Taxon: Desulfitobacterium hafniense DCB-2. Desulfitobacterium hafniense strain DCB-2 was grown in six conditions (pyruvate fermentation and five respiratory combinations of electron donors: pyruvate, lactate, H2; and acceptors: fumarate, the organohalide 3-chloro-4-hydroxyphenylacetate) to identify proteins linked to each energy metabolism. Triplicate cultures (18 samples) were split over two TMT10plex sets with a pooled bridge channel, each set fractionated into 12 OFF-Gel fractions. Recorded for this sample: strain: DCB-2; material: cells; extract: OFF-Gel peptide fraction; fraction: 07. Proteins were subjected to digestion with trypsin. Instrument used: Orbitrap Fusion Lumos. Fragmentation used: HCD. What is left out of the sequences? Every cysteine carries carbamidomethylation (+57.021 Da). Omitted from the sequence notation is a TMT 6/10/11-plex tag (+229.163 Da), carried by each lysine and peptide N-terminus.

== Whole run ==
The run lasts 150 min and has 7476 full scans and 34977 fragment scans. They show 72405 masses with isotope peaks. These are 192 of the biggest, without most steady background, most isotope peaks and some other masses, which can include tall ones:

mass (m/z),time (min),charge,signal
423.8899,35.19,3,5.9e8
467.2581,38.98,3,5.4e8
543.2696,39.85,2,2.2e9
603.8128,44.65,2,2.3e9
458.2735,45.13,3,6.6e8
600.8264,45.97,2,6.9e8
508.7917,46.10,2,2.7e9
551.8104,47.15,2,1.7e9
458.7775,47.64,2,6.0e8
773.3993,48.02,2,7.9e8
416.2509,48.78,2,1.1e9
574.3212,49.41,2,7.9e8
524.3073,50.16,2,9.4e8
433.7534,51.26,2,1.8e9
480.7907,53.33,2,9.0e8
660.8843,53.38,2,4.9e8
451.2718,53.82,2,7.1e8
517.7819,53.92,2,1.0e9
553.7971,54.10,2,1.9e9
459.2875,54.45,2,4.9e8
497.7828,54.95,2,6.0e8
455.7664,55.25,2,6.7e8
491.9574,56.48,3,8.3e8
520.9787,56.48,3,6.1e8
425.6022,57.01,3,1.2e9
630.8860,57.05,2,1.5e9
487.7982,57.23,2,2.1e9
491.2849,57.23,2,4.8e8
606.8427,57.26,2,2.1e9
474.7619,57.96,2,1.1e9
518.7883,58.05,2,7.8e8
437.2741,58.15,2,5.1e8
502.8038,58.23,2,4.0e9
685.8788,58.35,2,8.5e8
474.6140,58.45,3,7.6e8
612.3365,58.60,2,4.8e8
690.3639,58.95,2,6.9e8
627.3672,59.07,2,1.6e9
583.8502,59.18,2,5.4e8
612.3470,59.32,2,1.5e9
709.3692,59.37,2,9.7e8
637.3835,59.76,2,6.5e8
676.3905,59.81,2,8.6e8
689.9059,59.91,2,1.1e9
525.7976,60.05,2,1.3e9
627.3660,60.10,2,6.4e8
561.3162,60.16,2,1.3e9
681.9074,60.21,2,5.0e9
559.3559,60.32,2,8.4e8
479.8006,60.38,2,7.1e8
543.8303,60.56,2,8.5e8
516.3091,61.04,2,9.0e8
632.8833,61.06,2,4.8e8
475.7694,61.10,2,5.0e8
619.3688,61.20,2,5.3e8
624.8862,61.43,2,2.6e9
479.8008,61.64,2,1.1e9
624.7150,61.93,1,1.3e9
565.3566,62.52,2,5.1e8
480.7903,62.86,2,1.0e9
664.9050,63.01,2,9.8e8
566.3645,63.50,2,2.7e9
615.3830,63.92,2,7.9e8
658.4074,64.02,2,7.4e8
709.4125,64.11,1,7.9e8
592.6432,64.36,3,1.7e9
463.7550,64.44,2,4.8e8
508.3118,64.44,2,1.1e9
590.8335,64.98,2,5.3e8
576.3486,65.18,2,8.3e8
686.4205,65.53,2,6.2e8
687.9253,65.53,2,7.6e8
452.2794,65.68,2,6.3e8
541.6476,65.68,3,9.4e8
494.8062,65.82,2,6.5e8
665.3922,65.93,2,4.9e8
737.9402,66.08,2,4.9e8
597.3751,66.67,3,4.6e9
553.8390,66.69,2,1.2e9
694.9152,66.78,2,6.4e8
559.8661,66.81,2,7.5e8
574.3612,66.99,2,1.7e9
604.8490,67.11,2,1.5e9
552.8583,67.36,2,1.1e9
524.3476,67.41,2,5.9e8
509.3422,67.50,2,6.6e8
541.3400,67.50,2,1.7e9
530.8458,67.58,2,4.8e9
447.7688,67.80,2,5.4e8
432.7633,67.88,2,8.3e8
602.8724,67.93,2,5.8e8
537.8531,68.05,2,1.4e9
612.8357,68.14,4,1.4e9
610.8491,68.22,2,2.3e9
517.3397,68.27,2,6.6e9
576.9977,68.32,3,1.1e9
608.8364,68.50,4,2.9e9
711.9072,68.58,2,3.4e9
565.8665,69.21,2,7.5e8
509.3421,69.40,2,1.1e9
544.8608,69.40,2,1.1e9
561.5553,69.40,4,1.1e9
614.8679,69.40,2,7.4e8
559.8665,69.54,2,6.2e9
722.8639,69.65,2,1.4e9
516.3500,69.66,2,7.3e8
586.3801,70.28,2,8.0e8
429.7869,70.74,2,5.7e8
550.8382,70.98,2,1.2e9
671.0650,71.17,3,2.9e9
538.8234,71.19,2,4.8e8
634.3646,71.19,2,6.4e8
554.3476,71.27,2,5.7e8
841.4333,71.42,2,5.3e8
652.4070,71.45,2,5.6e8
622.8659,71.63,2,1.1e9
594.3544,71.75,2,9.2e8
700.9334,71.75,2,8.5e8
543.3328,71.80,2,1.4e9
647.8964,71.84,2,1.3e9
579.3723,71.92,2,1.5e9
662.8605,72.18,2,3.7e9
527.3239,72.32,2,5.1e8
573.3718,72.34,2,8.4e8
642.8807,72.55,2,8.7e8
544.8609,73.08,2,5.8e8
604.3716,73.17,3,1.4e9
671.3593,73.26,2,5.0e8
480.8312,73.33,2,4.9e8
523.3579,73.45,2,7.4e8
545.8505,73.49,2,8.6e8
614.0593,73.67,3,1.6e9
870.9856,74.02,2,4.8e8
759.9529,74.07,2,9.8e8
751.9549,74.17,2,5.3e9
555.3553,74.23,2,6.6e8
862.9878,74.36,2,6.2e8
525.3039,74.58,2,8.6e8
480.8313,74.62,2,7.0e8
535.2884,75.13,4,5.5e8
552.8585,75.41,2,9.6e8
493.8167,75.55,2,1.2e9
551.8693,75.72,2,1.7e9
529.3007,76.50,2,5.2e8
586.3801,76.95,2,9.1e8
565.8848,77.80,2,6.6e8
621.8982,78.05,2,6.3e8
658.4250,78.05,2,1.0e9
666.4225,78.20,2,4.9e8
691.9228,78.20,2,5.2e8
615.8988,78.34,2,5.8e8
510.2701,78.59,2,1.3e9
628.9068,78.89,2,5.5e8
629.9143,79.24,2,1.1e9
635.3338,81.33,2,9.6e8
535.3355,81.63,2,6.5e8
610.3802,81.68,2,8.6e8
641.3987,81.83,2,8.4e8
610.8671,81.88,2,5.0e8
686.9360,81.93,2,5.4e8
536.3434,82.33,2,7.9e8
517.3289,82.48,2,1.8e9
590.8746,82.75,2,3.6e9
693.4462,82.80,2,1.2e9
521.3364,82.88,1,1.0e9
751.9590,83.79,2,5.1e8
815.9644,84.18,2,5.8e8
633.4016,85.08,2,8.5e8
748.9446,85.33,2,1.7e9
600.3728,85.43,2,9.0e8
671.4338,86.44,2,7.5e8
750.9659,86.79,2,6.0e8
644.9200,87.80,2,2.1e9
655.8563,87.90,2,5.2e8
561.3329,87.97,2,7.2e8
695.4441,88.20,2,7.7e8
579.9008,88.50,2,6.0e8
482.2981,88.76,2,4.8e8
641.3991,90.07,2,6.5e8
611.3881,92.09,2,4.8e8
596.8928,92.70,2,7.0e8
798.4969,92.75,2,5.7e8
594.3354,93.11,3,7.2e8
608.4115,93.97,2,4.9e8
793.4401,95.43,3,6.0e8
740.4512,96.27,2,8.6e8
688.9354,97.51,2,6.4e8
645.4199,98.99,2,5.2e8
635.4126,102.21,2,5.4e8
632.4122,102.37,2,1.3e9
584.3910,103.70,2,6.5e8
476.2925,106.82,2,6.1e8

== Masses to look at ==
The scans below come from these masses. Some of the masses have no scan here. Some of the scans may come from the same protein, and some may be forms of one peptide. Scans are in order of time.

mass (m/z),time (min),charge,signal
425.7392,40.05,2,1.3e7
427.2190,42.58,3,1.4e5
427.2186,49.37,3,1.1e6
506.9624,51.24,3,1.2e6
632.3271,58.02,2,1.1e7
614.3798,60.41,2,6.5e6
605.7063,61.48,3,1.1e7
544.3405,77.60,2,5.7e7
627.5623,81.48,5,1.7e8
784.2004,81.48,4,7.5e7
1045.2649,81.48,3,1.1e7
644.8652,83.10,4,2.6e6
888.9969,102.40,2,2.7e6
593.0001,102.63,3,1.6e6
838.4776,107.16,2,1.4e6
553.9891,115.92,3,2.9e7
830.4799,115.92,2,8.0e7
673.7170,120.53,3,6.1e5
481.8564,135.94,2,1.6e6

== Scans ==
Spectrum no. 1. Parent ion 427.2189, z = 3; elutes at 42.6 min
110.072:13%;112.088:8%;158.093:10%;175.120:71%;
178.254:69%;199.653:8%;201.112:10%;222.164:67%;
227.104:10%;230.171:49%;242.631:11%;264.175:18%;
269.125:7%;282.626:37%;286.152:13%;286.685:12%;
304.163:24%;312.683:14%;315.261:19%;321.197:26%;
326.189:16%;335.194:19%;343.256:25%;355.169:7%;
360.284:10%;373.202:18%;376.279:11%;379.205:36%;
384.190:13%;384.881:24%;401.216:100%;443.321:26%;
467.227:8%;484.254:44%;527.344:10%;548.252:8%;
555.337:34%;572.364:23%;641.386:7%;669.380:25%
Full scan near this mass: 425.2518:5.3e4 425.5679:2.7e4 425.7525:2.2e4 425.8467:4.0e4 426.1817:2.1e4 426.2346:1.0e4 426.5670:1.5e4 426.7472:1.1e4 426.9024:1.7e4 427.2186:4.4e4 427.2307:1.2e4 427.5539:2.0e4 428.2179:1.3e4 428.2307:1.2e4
Likeliest peptide: LM(+15.99)QNM(+15.99)PER (98%)
Annotated peaks:
y1: 175.120
y2: 304.163
y3: 401.216
y3(2+): 201.112
y4: 548.252
b1: 343.256
y1-NH3: 158.093
y2-H2O: 286.152
y3-NH3: 384.190
y4-CH4SO: 484.254
a1: 315.261
Imm-R-NH3: 112.088
tag ion: 230.171

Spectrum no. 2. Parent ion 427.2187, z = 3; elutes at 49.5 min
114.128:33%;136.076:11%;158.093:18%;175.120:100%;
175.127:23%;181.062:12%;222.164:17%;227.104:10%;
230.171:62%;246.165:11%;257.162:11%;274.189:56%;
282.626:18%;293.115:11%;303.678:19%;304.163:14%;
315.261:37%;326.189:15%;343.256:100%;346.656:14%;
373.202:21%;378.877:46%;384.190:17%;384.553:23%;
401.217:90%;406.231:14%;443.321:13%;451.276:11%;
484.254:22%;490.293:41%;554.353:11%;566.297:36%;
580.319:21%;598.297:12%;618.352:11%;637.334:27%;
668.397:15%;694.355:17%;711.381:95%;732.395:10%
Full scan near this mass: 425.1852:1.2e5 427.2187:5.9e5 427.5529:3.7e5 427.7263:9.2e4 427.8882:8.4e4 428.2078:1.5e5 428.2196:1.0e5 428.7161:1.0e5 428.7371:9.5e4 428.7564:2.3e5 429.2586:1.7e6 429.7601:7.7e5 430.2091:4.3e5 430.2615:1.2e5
Same precursor as scan 1, but 7 min later. The peaks in common include that scan's b1, y1, y2 and y3.
Likeliest peptide: LM(+15.99)QNM(+15.99)PER (99%)
Annotated peaks:
y1: 175.120
y2: 304.163
y3: 401.217
b1: 343.256
b2: 490.293
b3: 618.352
b4: 732.395
y1-NH3: 158.093
y3-NH3: 384.190
y4-CH4SO: 484.254
y5-CH4SO: 598.297
b3-CH4SO: 554.353
b4-CH4SO: 668.397
a1: 315.261
tag ion: 230.171

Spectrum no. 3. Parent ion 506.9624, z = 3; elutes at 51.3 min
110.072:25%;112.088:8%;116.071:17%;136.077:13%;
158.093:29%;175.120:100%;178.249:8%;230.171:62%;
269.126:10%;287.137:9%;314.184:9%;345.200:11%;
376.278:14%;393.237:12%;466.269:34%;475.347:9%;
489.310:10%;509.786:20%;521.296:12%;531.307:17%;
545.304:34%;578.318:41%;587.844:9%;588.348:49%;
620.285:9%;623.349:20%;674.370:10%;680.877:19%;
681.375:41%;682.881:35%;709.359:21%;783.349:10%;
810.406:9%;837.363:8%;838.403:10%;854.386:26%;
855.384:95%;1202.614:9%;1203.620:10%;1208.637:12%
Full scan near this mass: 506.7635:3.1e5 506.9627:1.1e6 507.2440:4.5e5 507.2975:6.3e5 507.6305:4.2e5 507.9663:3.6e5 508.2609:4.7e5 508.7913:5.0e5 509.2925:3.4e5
Likeliest peptide: DKNDSAVGVR (99%)
Annotated peaks:
y1: 175.120
y6: 588.348
y9(2+): 587.844
b1: 345.200
b4(2+): 466.269
b5(2+): 509.786
b6(2+): 545.304
b8(2+): 623.349
y1-NH3: 158.093
y3-NH3: 314.184
int KNDS: 674.370
Imm-R-NH3: 112.088
tag ion: 230.171

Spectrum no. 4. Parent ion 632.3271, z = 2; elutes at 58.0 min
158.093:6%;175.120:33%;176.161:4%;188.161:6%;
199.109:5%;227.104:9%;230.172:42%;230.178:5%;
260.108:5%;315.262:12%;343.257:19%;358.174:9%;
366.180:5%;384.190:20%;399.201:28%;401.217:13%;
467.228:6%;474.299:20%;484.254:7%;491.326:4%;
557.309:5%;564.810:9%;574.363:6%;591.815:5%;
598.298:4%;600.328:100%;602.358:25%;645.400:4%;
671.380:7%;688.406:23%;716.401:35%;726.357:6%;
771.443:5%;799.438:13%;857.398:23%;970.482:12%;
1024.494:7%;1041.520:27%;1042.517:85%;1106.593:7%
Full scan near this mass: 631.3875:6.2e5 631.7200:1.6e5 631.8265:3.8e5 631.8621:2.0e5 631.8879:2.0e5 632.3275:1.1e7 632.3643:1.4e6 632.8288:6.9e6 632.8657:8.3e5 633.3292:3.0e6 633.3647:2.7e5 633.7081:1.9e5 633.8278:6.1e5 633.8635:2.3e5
Relative to scan 2, this peptide measures about 15.99 Da lighter. Recurring here: that scan's b1, y1 and y3. Shifted by that mass: scan 2's b2 to 474.299, b3 to 602.358, b4 to 716.401.
Likeliest peptide: LMQNM(+15.99)PER (99%)
Annotated peaks:
y1: 175.120
y3: 401.217
b1: 343.257
b2: 474.299
b3: 602.358
b4: 716.401
y1-NH3: 158.093
y3-NH3: 384.190
y4-CH4SO: 484.254
y5-CH4SO: 598.298
y6-CH4SO: 726.357
y7-CH4SO: 857.398
b5-CH4SO: 799.438
a1: 315.262
a3: 574.363
a4: 688.406
precursor-CH4SO(2+): 600.328
tag ion: 230.172

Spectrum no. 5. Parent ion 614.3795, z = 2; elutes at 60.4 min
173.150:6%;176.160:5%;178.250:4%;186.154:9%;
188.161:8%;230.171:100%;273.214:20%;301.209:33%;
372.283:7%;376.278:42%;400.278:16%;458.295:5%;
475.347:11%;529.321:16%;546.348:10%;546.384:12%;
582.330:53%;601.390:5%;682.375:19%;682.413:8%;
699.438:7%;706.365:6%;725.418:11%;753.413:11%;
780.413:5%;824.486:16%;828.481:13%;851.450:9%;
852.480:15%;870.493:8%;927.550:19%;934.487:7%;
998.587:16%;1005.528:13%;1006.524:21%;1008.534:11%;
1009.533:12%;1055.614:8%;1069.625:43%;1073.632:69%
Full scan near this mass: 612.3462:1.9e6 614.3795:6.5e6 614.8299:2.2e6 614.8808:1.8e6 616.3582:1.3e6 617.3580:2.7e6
Likeliest peptide: AVEH(+15.99)AVK (90%)
Annotated peaks:
y1: 376.278
y2: 475.347
y3: 546.384
y4: 699.438
y5: 828.481
y6: 927.550
b1: 301.209
b2: 400.278
b3: 529.321
b4: 682.375
b5: 753.413
b6: 852.480
y4-NH3: 682.413
a1: 273.214
a2: 372.283
a5: 725.418
a6: 824.486
tag ion: 230.171

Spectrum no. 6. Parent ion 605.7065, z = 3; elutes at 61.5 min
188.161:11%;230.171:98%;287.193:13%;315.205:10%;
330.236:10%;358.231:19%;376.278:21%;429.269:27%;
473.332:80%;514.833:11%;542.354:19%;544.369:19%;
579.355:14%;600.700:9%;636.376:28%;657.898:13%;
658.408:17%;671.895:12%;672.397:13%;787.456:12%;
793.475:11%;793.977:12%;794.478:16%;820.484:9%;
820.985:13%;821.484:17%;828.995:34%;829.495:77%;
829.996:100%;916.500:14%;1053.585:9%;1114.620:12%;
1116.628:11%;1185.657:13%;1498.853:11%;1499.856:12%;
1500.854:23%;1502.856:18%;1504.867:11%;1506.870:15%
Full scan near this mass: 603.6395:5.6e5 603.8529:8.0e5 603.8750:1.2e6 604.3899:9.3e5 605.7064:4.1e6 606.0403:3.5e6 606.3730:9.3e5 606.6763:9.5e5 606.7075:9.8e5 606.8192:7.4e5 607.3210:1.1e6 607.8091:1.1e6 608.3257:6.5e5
Likeliest peptide: GAALKEENAPK (99%)
Annotated peaks:
y1: 376.278
y2: 473.332
y3: 544.369
y4: 658.408
y5: 787.456
y6: 916.500
b1: 287.193
b2: 358.231
b3: 429.269
b4: 542.354
b6(2+): 514.833
b7(2+): 579.355
b8(2+): 636.376
b9(2+): 671.895
a2: 330.236
tag ion: 230.171
b9(2+)+i: 672.397

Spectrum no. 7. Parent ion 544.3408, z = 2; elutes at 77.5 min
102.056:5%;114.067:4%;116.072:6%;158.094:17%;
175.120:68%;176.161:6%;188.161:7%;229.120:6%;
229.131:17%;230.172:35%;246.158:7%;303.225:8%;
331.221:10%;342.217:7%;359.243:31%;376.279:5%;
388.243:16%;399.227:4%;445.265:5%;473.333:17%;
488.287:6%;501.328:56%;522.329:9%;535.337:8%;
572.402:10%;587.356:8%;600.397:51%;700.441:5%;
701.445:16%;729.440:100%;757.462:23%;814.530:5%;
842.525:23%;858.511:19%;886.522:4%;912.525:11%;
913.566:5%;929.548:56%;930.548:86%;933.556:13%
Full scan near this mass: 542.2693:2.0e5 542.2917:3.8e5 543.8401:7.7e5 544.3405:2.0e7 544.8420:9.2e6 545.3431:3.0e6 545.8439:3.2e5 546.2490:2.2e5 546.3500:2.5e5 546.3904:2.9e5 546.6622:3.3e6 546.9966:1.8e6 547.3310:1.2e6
Likeliest peptide: TGLVELAR (99%)
Annotated peaks:
y1: 175.120
y2: 246.158
y3: 359.243
y4: 488.287
y5: 587.356
y6: 700.441
y7: 757.462
b1: 331.221
b2: 388.243
b3: 501.328
b4: 600.397
b5: 729.440
b6: 842.525
b7: 913.566
y1-NH3: 158.094
y2-NH3: 229.131
y3-NH3: 342.217
a1: 303.225
a3: 473.333
a4: 572.402
a5: 701.445
a6: 814.530
precursor-H2O(2+): 535.337
int VE: 229.120
int GLVE: 399.227
Imm-E: 102.056
tag ion: 230.172

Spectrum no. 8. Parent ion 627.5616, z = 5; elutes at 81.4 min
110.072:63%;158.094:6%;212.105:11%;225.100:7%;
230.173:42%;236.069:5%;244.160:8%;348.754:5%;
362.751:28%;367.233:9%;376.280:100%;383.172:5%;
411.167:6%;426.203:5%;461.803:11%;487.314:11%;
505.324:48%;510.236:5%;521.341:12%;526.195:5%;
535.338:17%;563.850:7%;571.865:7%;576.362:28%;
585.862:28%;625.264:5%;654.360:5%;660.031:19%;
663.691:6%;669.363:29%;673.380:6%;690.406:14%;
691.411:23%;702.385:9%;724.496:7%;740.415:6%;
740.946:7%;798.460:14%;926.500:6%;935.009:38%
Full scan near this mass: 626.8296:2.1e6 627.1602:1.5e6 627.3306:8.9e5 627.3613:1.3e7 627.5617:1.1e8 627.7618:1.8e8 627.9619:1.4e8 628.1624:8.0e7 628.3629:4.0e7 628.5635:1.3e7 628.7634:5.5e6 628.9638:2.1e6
Likeliest peptide: HKPTFTPNVDTGDHVIIINAEK (99%)
Annotated peaks:
y1: 376.280
y2: 505.324
y3: 576.362
y4: 690.406
b1: 367.233
b2: 724.496
b2(2+): 362.751
b4(2+): 461.803
b5(2+): 535.338
b6(2+): 585.862
b8(2+): 691.411
b9(2+): 740.946
b10(2+): 798.460
b13(2+): 935.009
b14(3+): 669.363
b15(3+): 702.385
y2-H2O: 487.314
y2-H2O(2+): 244.160
y4-NH3: 673.380
b13-NH3(2+): 926.500
int PN: 212.105
int TGDH: 411.167
int PNVD: 426.203
Imm-H: 110.072
tag ion: 230.173

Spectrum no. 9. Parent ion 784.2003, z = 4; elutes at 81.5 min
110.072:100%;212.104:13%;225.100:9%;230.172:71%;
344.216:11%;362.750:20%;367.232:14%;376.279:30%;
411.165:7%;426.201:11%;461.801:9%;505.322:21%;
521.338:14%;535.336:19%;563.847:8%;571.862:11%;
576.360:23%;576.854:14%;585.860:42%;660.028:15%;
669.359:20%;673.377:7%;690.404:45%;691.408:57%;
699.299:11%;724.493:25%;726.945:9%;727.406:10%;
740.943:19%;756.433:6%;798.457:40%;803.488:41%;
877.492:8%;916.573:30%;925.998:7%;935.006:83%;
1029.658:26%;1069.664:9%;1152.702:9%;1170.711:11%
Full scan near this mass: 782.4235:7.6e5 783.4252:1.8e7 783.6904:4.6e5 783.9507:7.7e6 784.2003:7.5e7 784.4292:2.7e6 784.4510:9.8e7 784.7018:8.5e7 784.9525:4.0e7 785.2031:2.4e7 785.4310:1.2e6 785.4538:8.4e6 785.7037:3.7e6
The same neutral mass as scan 8, at another charge and at about the same time. The peaks in common include that scan's b9(2+), b10(2+), b13(2+), b14(3+), y1, y2, y3 and y4.
Likeliest peptide: HKPTFTPNVDTGDHVIIINAEK (99%)
Annotated peaks:
y1: 376.279
y2: 505.322
y3: 576.360
y4: 690.404
y5: 803.488
y6: 916.573
y7: 1029.658
b1: 367.232
b2: 724.493
b2(2+): 362.750
b4(2+): 461.801
b5: 1069.664
b5(2+): 535.336
b6: 1170.711
b6(2+): 585.860
b8(2+): 691.408
b9(2+): 740.943
b10(2+): 798.457
b12(2+): 877.492
b13(2+): 935.006
b14(3+): 669.359
y4-NH3: 673.377
b6-H2O: 1152.702
b6-H2O(2+): 576.854
b13-H2O(2+): 925.998
int PN: 212.104
int TGDH: 411.165
int PNVD: 426.201
Imm-H: 110.072
tag ion: 230.172

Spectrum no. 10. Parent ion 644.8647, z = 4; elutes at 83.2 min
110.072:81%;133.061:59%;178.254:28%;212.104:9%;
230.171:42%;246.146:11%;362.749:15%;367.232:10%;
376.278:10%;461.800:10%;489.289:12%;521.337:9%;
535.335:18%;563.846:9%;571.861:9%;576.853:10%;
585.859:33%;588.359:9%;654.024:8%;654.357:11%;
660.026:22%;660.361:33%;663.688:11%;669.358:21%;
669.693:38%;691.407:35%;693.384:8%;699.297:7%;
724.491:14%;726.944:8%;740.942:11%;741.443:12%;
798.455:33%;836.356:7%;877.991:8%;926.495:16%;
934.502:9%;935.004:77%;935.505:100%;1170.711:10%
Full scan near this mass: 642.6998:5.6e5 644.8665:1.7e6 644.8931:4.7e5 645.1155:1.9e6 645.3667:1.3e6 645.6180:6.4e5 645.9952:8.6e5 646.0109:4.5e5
Relative to scan 8, this peptide measures about 557.34 Da lighter. Shared peaks include that scan's b4(2+), b5(2+), b6(2+), b8(2+), b9(2+), b10(2+), b13(2+) and b14(3+). Shifted by that mass: that scan's y4 to 133.061 (y1 here).
Likeliest peptide: HKPTFTPNVDTGDHVIIIN (99%)
Annotated peaks:
y1: 133.061
y2: 246.146
b1: 367.232
b2: 724.491
b2(2+): 362.749
b4(2+): 461.800
b5(2+): 535.335
b6: 1170.711
b6(2+): 585.859
b8(2+): 691.407
b9(2+): 740.942
b10(2+): 798.455
b13(2+): 935.004
b14(3+): 669.358
b6-H2O(2+): 576.853
b13-NH3(2+): 926.495
int PN: 212.104
Imm-H: 110.072
tag ion: 230.171
b14(3+)+i: 669.693
b9(2+)+i: 741.443
b13(2+)+i: 935.505

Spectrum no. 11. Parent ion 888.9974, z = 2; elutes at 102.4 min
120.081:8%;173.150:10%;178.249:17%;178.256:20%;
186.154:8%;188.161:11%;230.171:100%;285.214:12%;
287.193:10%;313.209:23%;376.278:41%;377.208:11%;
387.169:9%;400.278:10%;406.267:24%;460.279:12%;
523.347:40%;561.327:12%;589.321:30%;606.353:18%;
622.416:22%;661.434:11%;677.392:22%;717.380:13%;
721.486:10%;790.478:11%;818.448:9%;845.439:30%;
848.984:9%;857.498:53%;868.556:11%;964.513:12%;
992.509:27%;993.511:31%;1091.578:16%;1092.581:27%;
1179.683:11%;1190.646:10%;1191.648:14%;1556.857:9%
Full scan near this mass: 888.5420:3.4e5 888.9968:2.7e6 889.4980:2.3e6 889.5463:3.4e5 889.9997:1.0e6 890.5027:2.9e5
Likeliest peptide: M(+15.99)FEQQFVVFK (99%)
Annotated peaks:
y1: 376.278
y2: 523.347
y3: 622.416
y4: 721.486
y5: 868.556
b1: 377.208
b2-CH4SO: 460.279
b3-CH4SO: 589.321
b4-CH4SO: 717.380
b5-CH4SO: 845.439
b6-CH4SO: 992.509
b7-CH4SO: 1091.578
b8-CH4SO: 1190.646
Imm-F: 120.081
tag ion: 230.171
b6-CH4SO+i: 993.511
b8-CH4SO+i: 1191.648

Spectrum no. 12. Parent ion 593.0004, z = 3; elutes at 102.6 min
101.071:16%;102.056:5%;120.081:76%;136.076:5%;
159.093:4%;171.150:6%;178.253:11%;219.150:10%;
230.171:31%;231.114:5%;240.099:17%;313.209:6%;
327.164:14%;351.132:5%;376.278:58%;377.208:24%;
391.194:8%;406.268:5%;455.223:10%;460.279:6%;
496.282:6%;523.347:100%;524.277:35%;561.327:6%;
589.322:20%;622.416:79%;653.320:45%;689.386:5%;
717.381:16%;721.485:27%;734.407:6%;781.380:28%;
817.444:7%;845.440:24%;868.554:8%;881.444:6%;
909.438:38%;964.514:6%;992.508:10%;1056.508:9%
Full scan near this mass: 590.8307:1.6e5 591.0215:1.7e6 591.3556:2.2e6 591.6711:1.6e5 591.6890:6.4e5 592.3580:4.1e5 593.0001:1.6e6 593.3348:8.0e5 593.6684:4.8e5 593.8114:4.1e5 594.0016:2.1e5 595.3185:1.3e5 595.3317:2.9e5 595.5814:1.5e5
Same neutral mass as scan 11, at another charge and at about the same time. Recurring here: scan 11's b1, y1, y2, y3, y4 and y5.
Likeliest peptide: M(+15.99)FEQQFVVFK (99%)
Annotated peaks:
y1: 376.278
y2: 523.347
y3: 622.416
y4: 721.485
y5: 868.554
b1: 377.208
b2: 524.277
b3: 653.320
b4: 781.380
b5: 909.438
b6: 1056.508
b2-CH4SO: 460.279
b3-CH4SO: 589.322
b4-CH4SO: 717.381
b5-CH4SO: 845.440
b6-CH4SO: 992.508
a2: 496.282
a5: 881.444
Imm-Q: 101.071
Imm-E: 102.056
Imm-F: 120.081
tag ion: 230.171

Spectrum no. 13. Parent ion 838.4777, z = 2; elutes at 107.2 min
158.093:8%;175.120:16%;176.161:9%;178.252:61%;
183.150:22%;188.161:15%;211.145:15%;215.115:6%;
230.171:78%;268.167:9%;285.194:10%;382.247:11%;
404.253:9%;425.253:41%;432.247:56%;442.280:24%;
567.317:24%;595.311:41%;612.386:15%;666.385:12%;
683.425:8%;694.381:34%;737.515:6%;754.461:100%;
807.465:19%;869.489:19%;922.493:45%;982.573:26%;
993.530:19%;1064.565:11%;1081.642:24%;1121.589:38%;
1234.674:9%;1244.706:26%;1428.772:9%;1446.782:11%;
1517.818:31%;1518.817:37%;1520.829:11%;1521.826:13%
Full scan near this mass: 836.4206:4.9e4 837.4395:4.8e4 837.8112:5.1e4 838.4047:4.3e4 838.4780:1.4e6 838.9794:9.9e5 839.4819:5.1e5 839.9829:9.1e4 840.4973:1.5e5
Likeliest peptide: W(+15.99)YVIDAAGLPLGR (90%)
Annotated peaks:
y1: 175.120
y4: 442.280
y6: 612.386
y7: 683.425
y8: 754.461
y9: 869.489
y10: 982.573
y11: 1081.642
y12: 1244.706
b1: 432.247
b2: 595.311
b3: 694.381
b4: 807.465
b5: 922.493
b6: 993.530
b7: 1064.565
b8: 1121.589
b9: 1234.674
y1-NH3: 158.093
y2-NH3: 215.115
y4-NH3: 425.253
a1: 404.253
a2: 567.317
a3: 666.385
int LP-CO: 183.150
int LP: 211.145
int GLP: 268.167
tag ion: 230.171

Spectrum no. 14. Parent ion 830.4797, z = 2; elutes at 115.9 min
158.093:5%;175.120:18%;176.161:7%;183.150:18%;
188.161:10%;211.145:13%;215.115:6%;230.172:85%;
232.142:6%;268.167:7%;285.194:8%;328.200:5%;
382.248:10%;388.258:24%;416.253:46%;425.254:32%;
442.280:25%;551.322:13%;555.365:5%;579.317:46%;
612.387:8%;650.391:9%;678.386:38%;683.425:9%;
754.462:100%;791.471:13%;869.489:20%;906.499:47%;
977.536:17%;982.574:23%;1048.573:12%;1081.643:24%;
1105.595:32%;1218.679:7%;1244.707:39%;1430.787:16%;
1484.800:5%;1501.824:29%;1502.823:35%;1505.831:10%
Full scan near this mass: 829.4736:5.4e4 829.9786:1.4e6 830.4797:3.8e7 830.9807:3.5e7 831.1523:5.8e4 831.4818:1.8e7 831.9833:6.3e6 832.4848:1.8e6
Relative to scan 13, this peptide measures about 16.00 Da lighter. Recurring here: scan 13's y4, y6, y7, y8, y9, y10, y11 and y12. Shifted by that mass: scan 13's b1 to 416.253, b2 to 579.317, b3 to 678.386, b4 to 791.471, b5 to 906.499.
Likeliest peptide: WYVIDAAGLPLGR (99%)
Annotated peaks:
y1: 175.120
y2: 232.142
y4: 442.280
y5: 555.365
y6: 612.387
y7: 683.425
y8: 754.462
y9: 869.489
y10: 982.574
y11: 1081.643
y12: 1244.707
b1: 416.253
b2: 579.317
b3: 678.386
b4: 791.471
b5: 906.499
b6: 977.536
b7: 1048.573
b8: 1105.595
b9: 1218.679
y1-NH3: 158.093
y2-NH3: 215.115
y3-NH3: 328.200
y4-NH3: 425.254
a1: 388.258
a2: 551.322
a3: 650.391
int LP-CO: 183.150
int LP: 211.145
int GLP: 268.167
tag ion: 230.172

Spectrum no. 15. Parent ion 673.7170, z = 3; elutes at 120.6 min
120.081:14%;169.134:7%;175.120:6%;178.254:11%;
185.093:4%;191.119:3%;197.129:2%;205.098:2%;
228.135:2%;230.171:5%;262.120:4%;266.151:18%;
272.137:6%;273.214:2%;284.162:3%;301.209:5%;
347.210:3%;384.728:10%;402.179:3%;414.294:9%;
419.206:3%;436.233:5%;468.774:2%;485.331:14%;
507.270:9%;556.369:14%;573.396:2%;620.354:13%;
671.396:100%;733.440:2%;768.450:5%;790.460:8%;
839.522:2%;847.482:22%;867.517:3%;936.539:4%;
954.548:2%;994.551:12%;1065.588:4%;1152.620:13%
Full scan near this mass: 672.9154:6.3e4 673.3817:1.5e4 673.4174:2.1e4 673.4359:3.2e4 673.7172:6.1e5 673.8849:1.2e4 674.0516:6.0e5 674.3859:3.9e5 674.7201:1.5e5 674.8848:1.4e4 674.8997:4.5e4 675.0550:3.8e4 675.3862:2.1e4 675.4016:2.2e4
Likeliest peptide: ALAADPVSAFGGIIAFNR (99%)
Annotated peaks:
y1: 175.120
y3: 436.233
y4: 507.270
y5: 620.354
y6: 733.440
y7: 790.460
y8: 847.482
y9: 994.551
y10: 1065.588
y11: 1152.620
b1: 301.209
b2: 414.294
b3: 485.331
b4: 556.369
b5: 671.396
b6: 768.450
b7: 867.517
b8: 954.548
y2-NH3: 272.137
y3-NH3: 419.206
b8-H2O: 936.539
a1: 273.214
a7: 839.522
int PV-CO: 169.134
int PV: 197.129
int FG: 205.098
int GGI: 228.135
int FN: 262.120
int PVS-H2O: 266.151
int PVS: 284.162
Imm-F: 120.081
tag ion: 230.171

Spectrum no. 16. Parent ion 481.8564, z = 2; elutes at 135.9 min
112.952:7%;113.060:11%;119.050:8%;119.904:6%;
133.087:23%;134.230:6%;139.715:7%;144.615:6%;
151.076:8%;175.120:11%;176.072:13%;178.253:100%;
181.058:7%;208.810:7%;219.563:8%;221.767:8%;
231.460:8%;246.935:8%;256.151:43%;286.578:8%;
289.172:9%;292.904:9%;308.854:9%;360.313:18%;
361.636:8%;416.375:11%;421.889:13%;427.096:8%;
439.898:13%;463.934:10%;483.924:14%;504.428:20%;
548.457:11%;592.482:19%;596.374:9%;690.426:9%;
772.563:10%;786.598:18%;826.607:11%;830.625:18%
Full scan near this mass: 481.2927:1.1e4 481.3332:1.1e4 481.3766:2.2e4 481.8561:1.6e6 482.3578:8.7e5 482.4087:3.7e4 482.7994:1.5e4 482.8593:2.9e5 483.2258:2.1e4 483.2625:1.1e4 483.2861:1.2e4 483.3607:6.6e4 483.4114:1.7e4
Likeliest peptide: none found

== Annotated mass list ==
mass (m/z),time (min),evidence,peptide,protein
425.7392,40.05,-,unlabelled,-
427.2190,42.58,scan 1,LM(+15.99)QNM(+15.99)PER,rplM
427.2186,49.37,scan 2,LM(+15.99)QNM(+15.99)PER,rplM
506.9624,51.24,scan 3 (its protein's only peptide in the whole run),DKNDSAVGVR,"Dimethylsulfoxide reductase, chain B (B8FWS2) (rests on one peptide)"
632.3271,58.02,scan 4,LMQNM(+15.99)PER,rplM
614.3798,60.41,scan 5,AVEH(+15.99)AVK,rplM
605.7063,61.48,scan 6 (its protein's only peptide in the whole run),GAALKEENAPK,DZANK-type domain-containing protein (B8FPI7) (rests on one peptide)
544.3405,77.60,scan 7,TGLVELAR,purH
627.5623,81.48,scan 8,HKPTFTPNVDTGDHVIIINAEK,rplM
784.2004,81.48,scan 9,HKPTFTPNVDTGDHVIIINAEK,rplM
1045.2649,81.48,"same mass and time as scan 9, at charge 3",HKPTFTPNVDTGDHVIIINAEK,rplM
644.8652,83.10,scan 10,HKPTFTPNVDTGDHVIIIN,rplM
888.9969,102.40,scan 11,M(+15.99)FEQQFVVFK,"Transcriptional regulator, LysR family (B8G0R2)"
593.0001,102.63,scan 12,M(+15.99)FEQQFVVFK,"Transcriptional regulator, LysR family (B8G0R2)"
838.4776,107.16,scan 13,W(+15.99)YVIDAAGLPLGR,rplM
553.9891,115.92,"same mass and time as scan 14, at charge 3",WYVIDAAGLPLGR,rplM
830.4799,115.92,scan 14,WYVIDAAGLPLGR,rplM
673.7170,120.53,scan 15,ALAADPVSAFGGIIAFNR,purH
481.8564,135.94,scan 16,unlabelled,-

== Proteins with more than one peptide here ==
- Scans 1, 2, 4, 5, 8, 9, 10, 13 and 14: 5 peptides of Large ribosomal subunit protein uL13 (rplM, B8FW04). These scans cover residues 15-27, 40-61 and 92-106 of its 143 residues.
- Scans 7 and 15: 2 peptides of Bifunctional purine biosynthesis protein PurH (purH, B8FP05). These scans cover residues 13-20 and 299-316 of its 518 residues.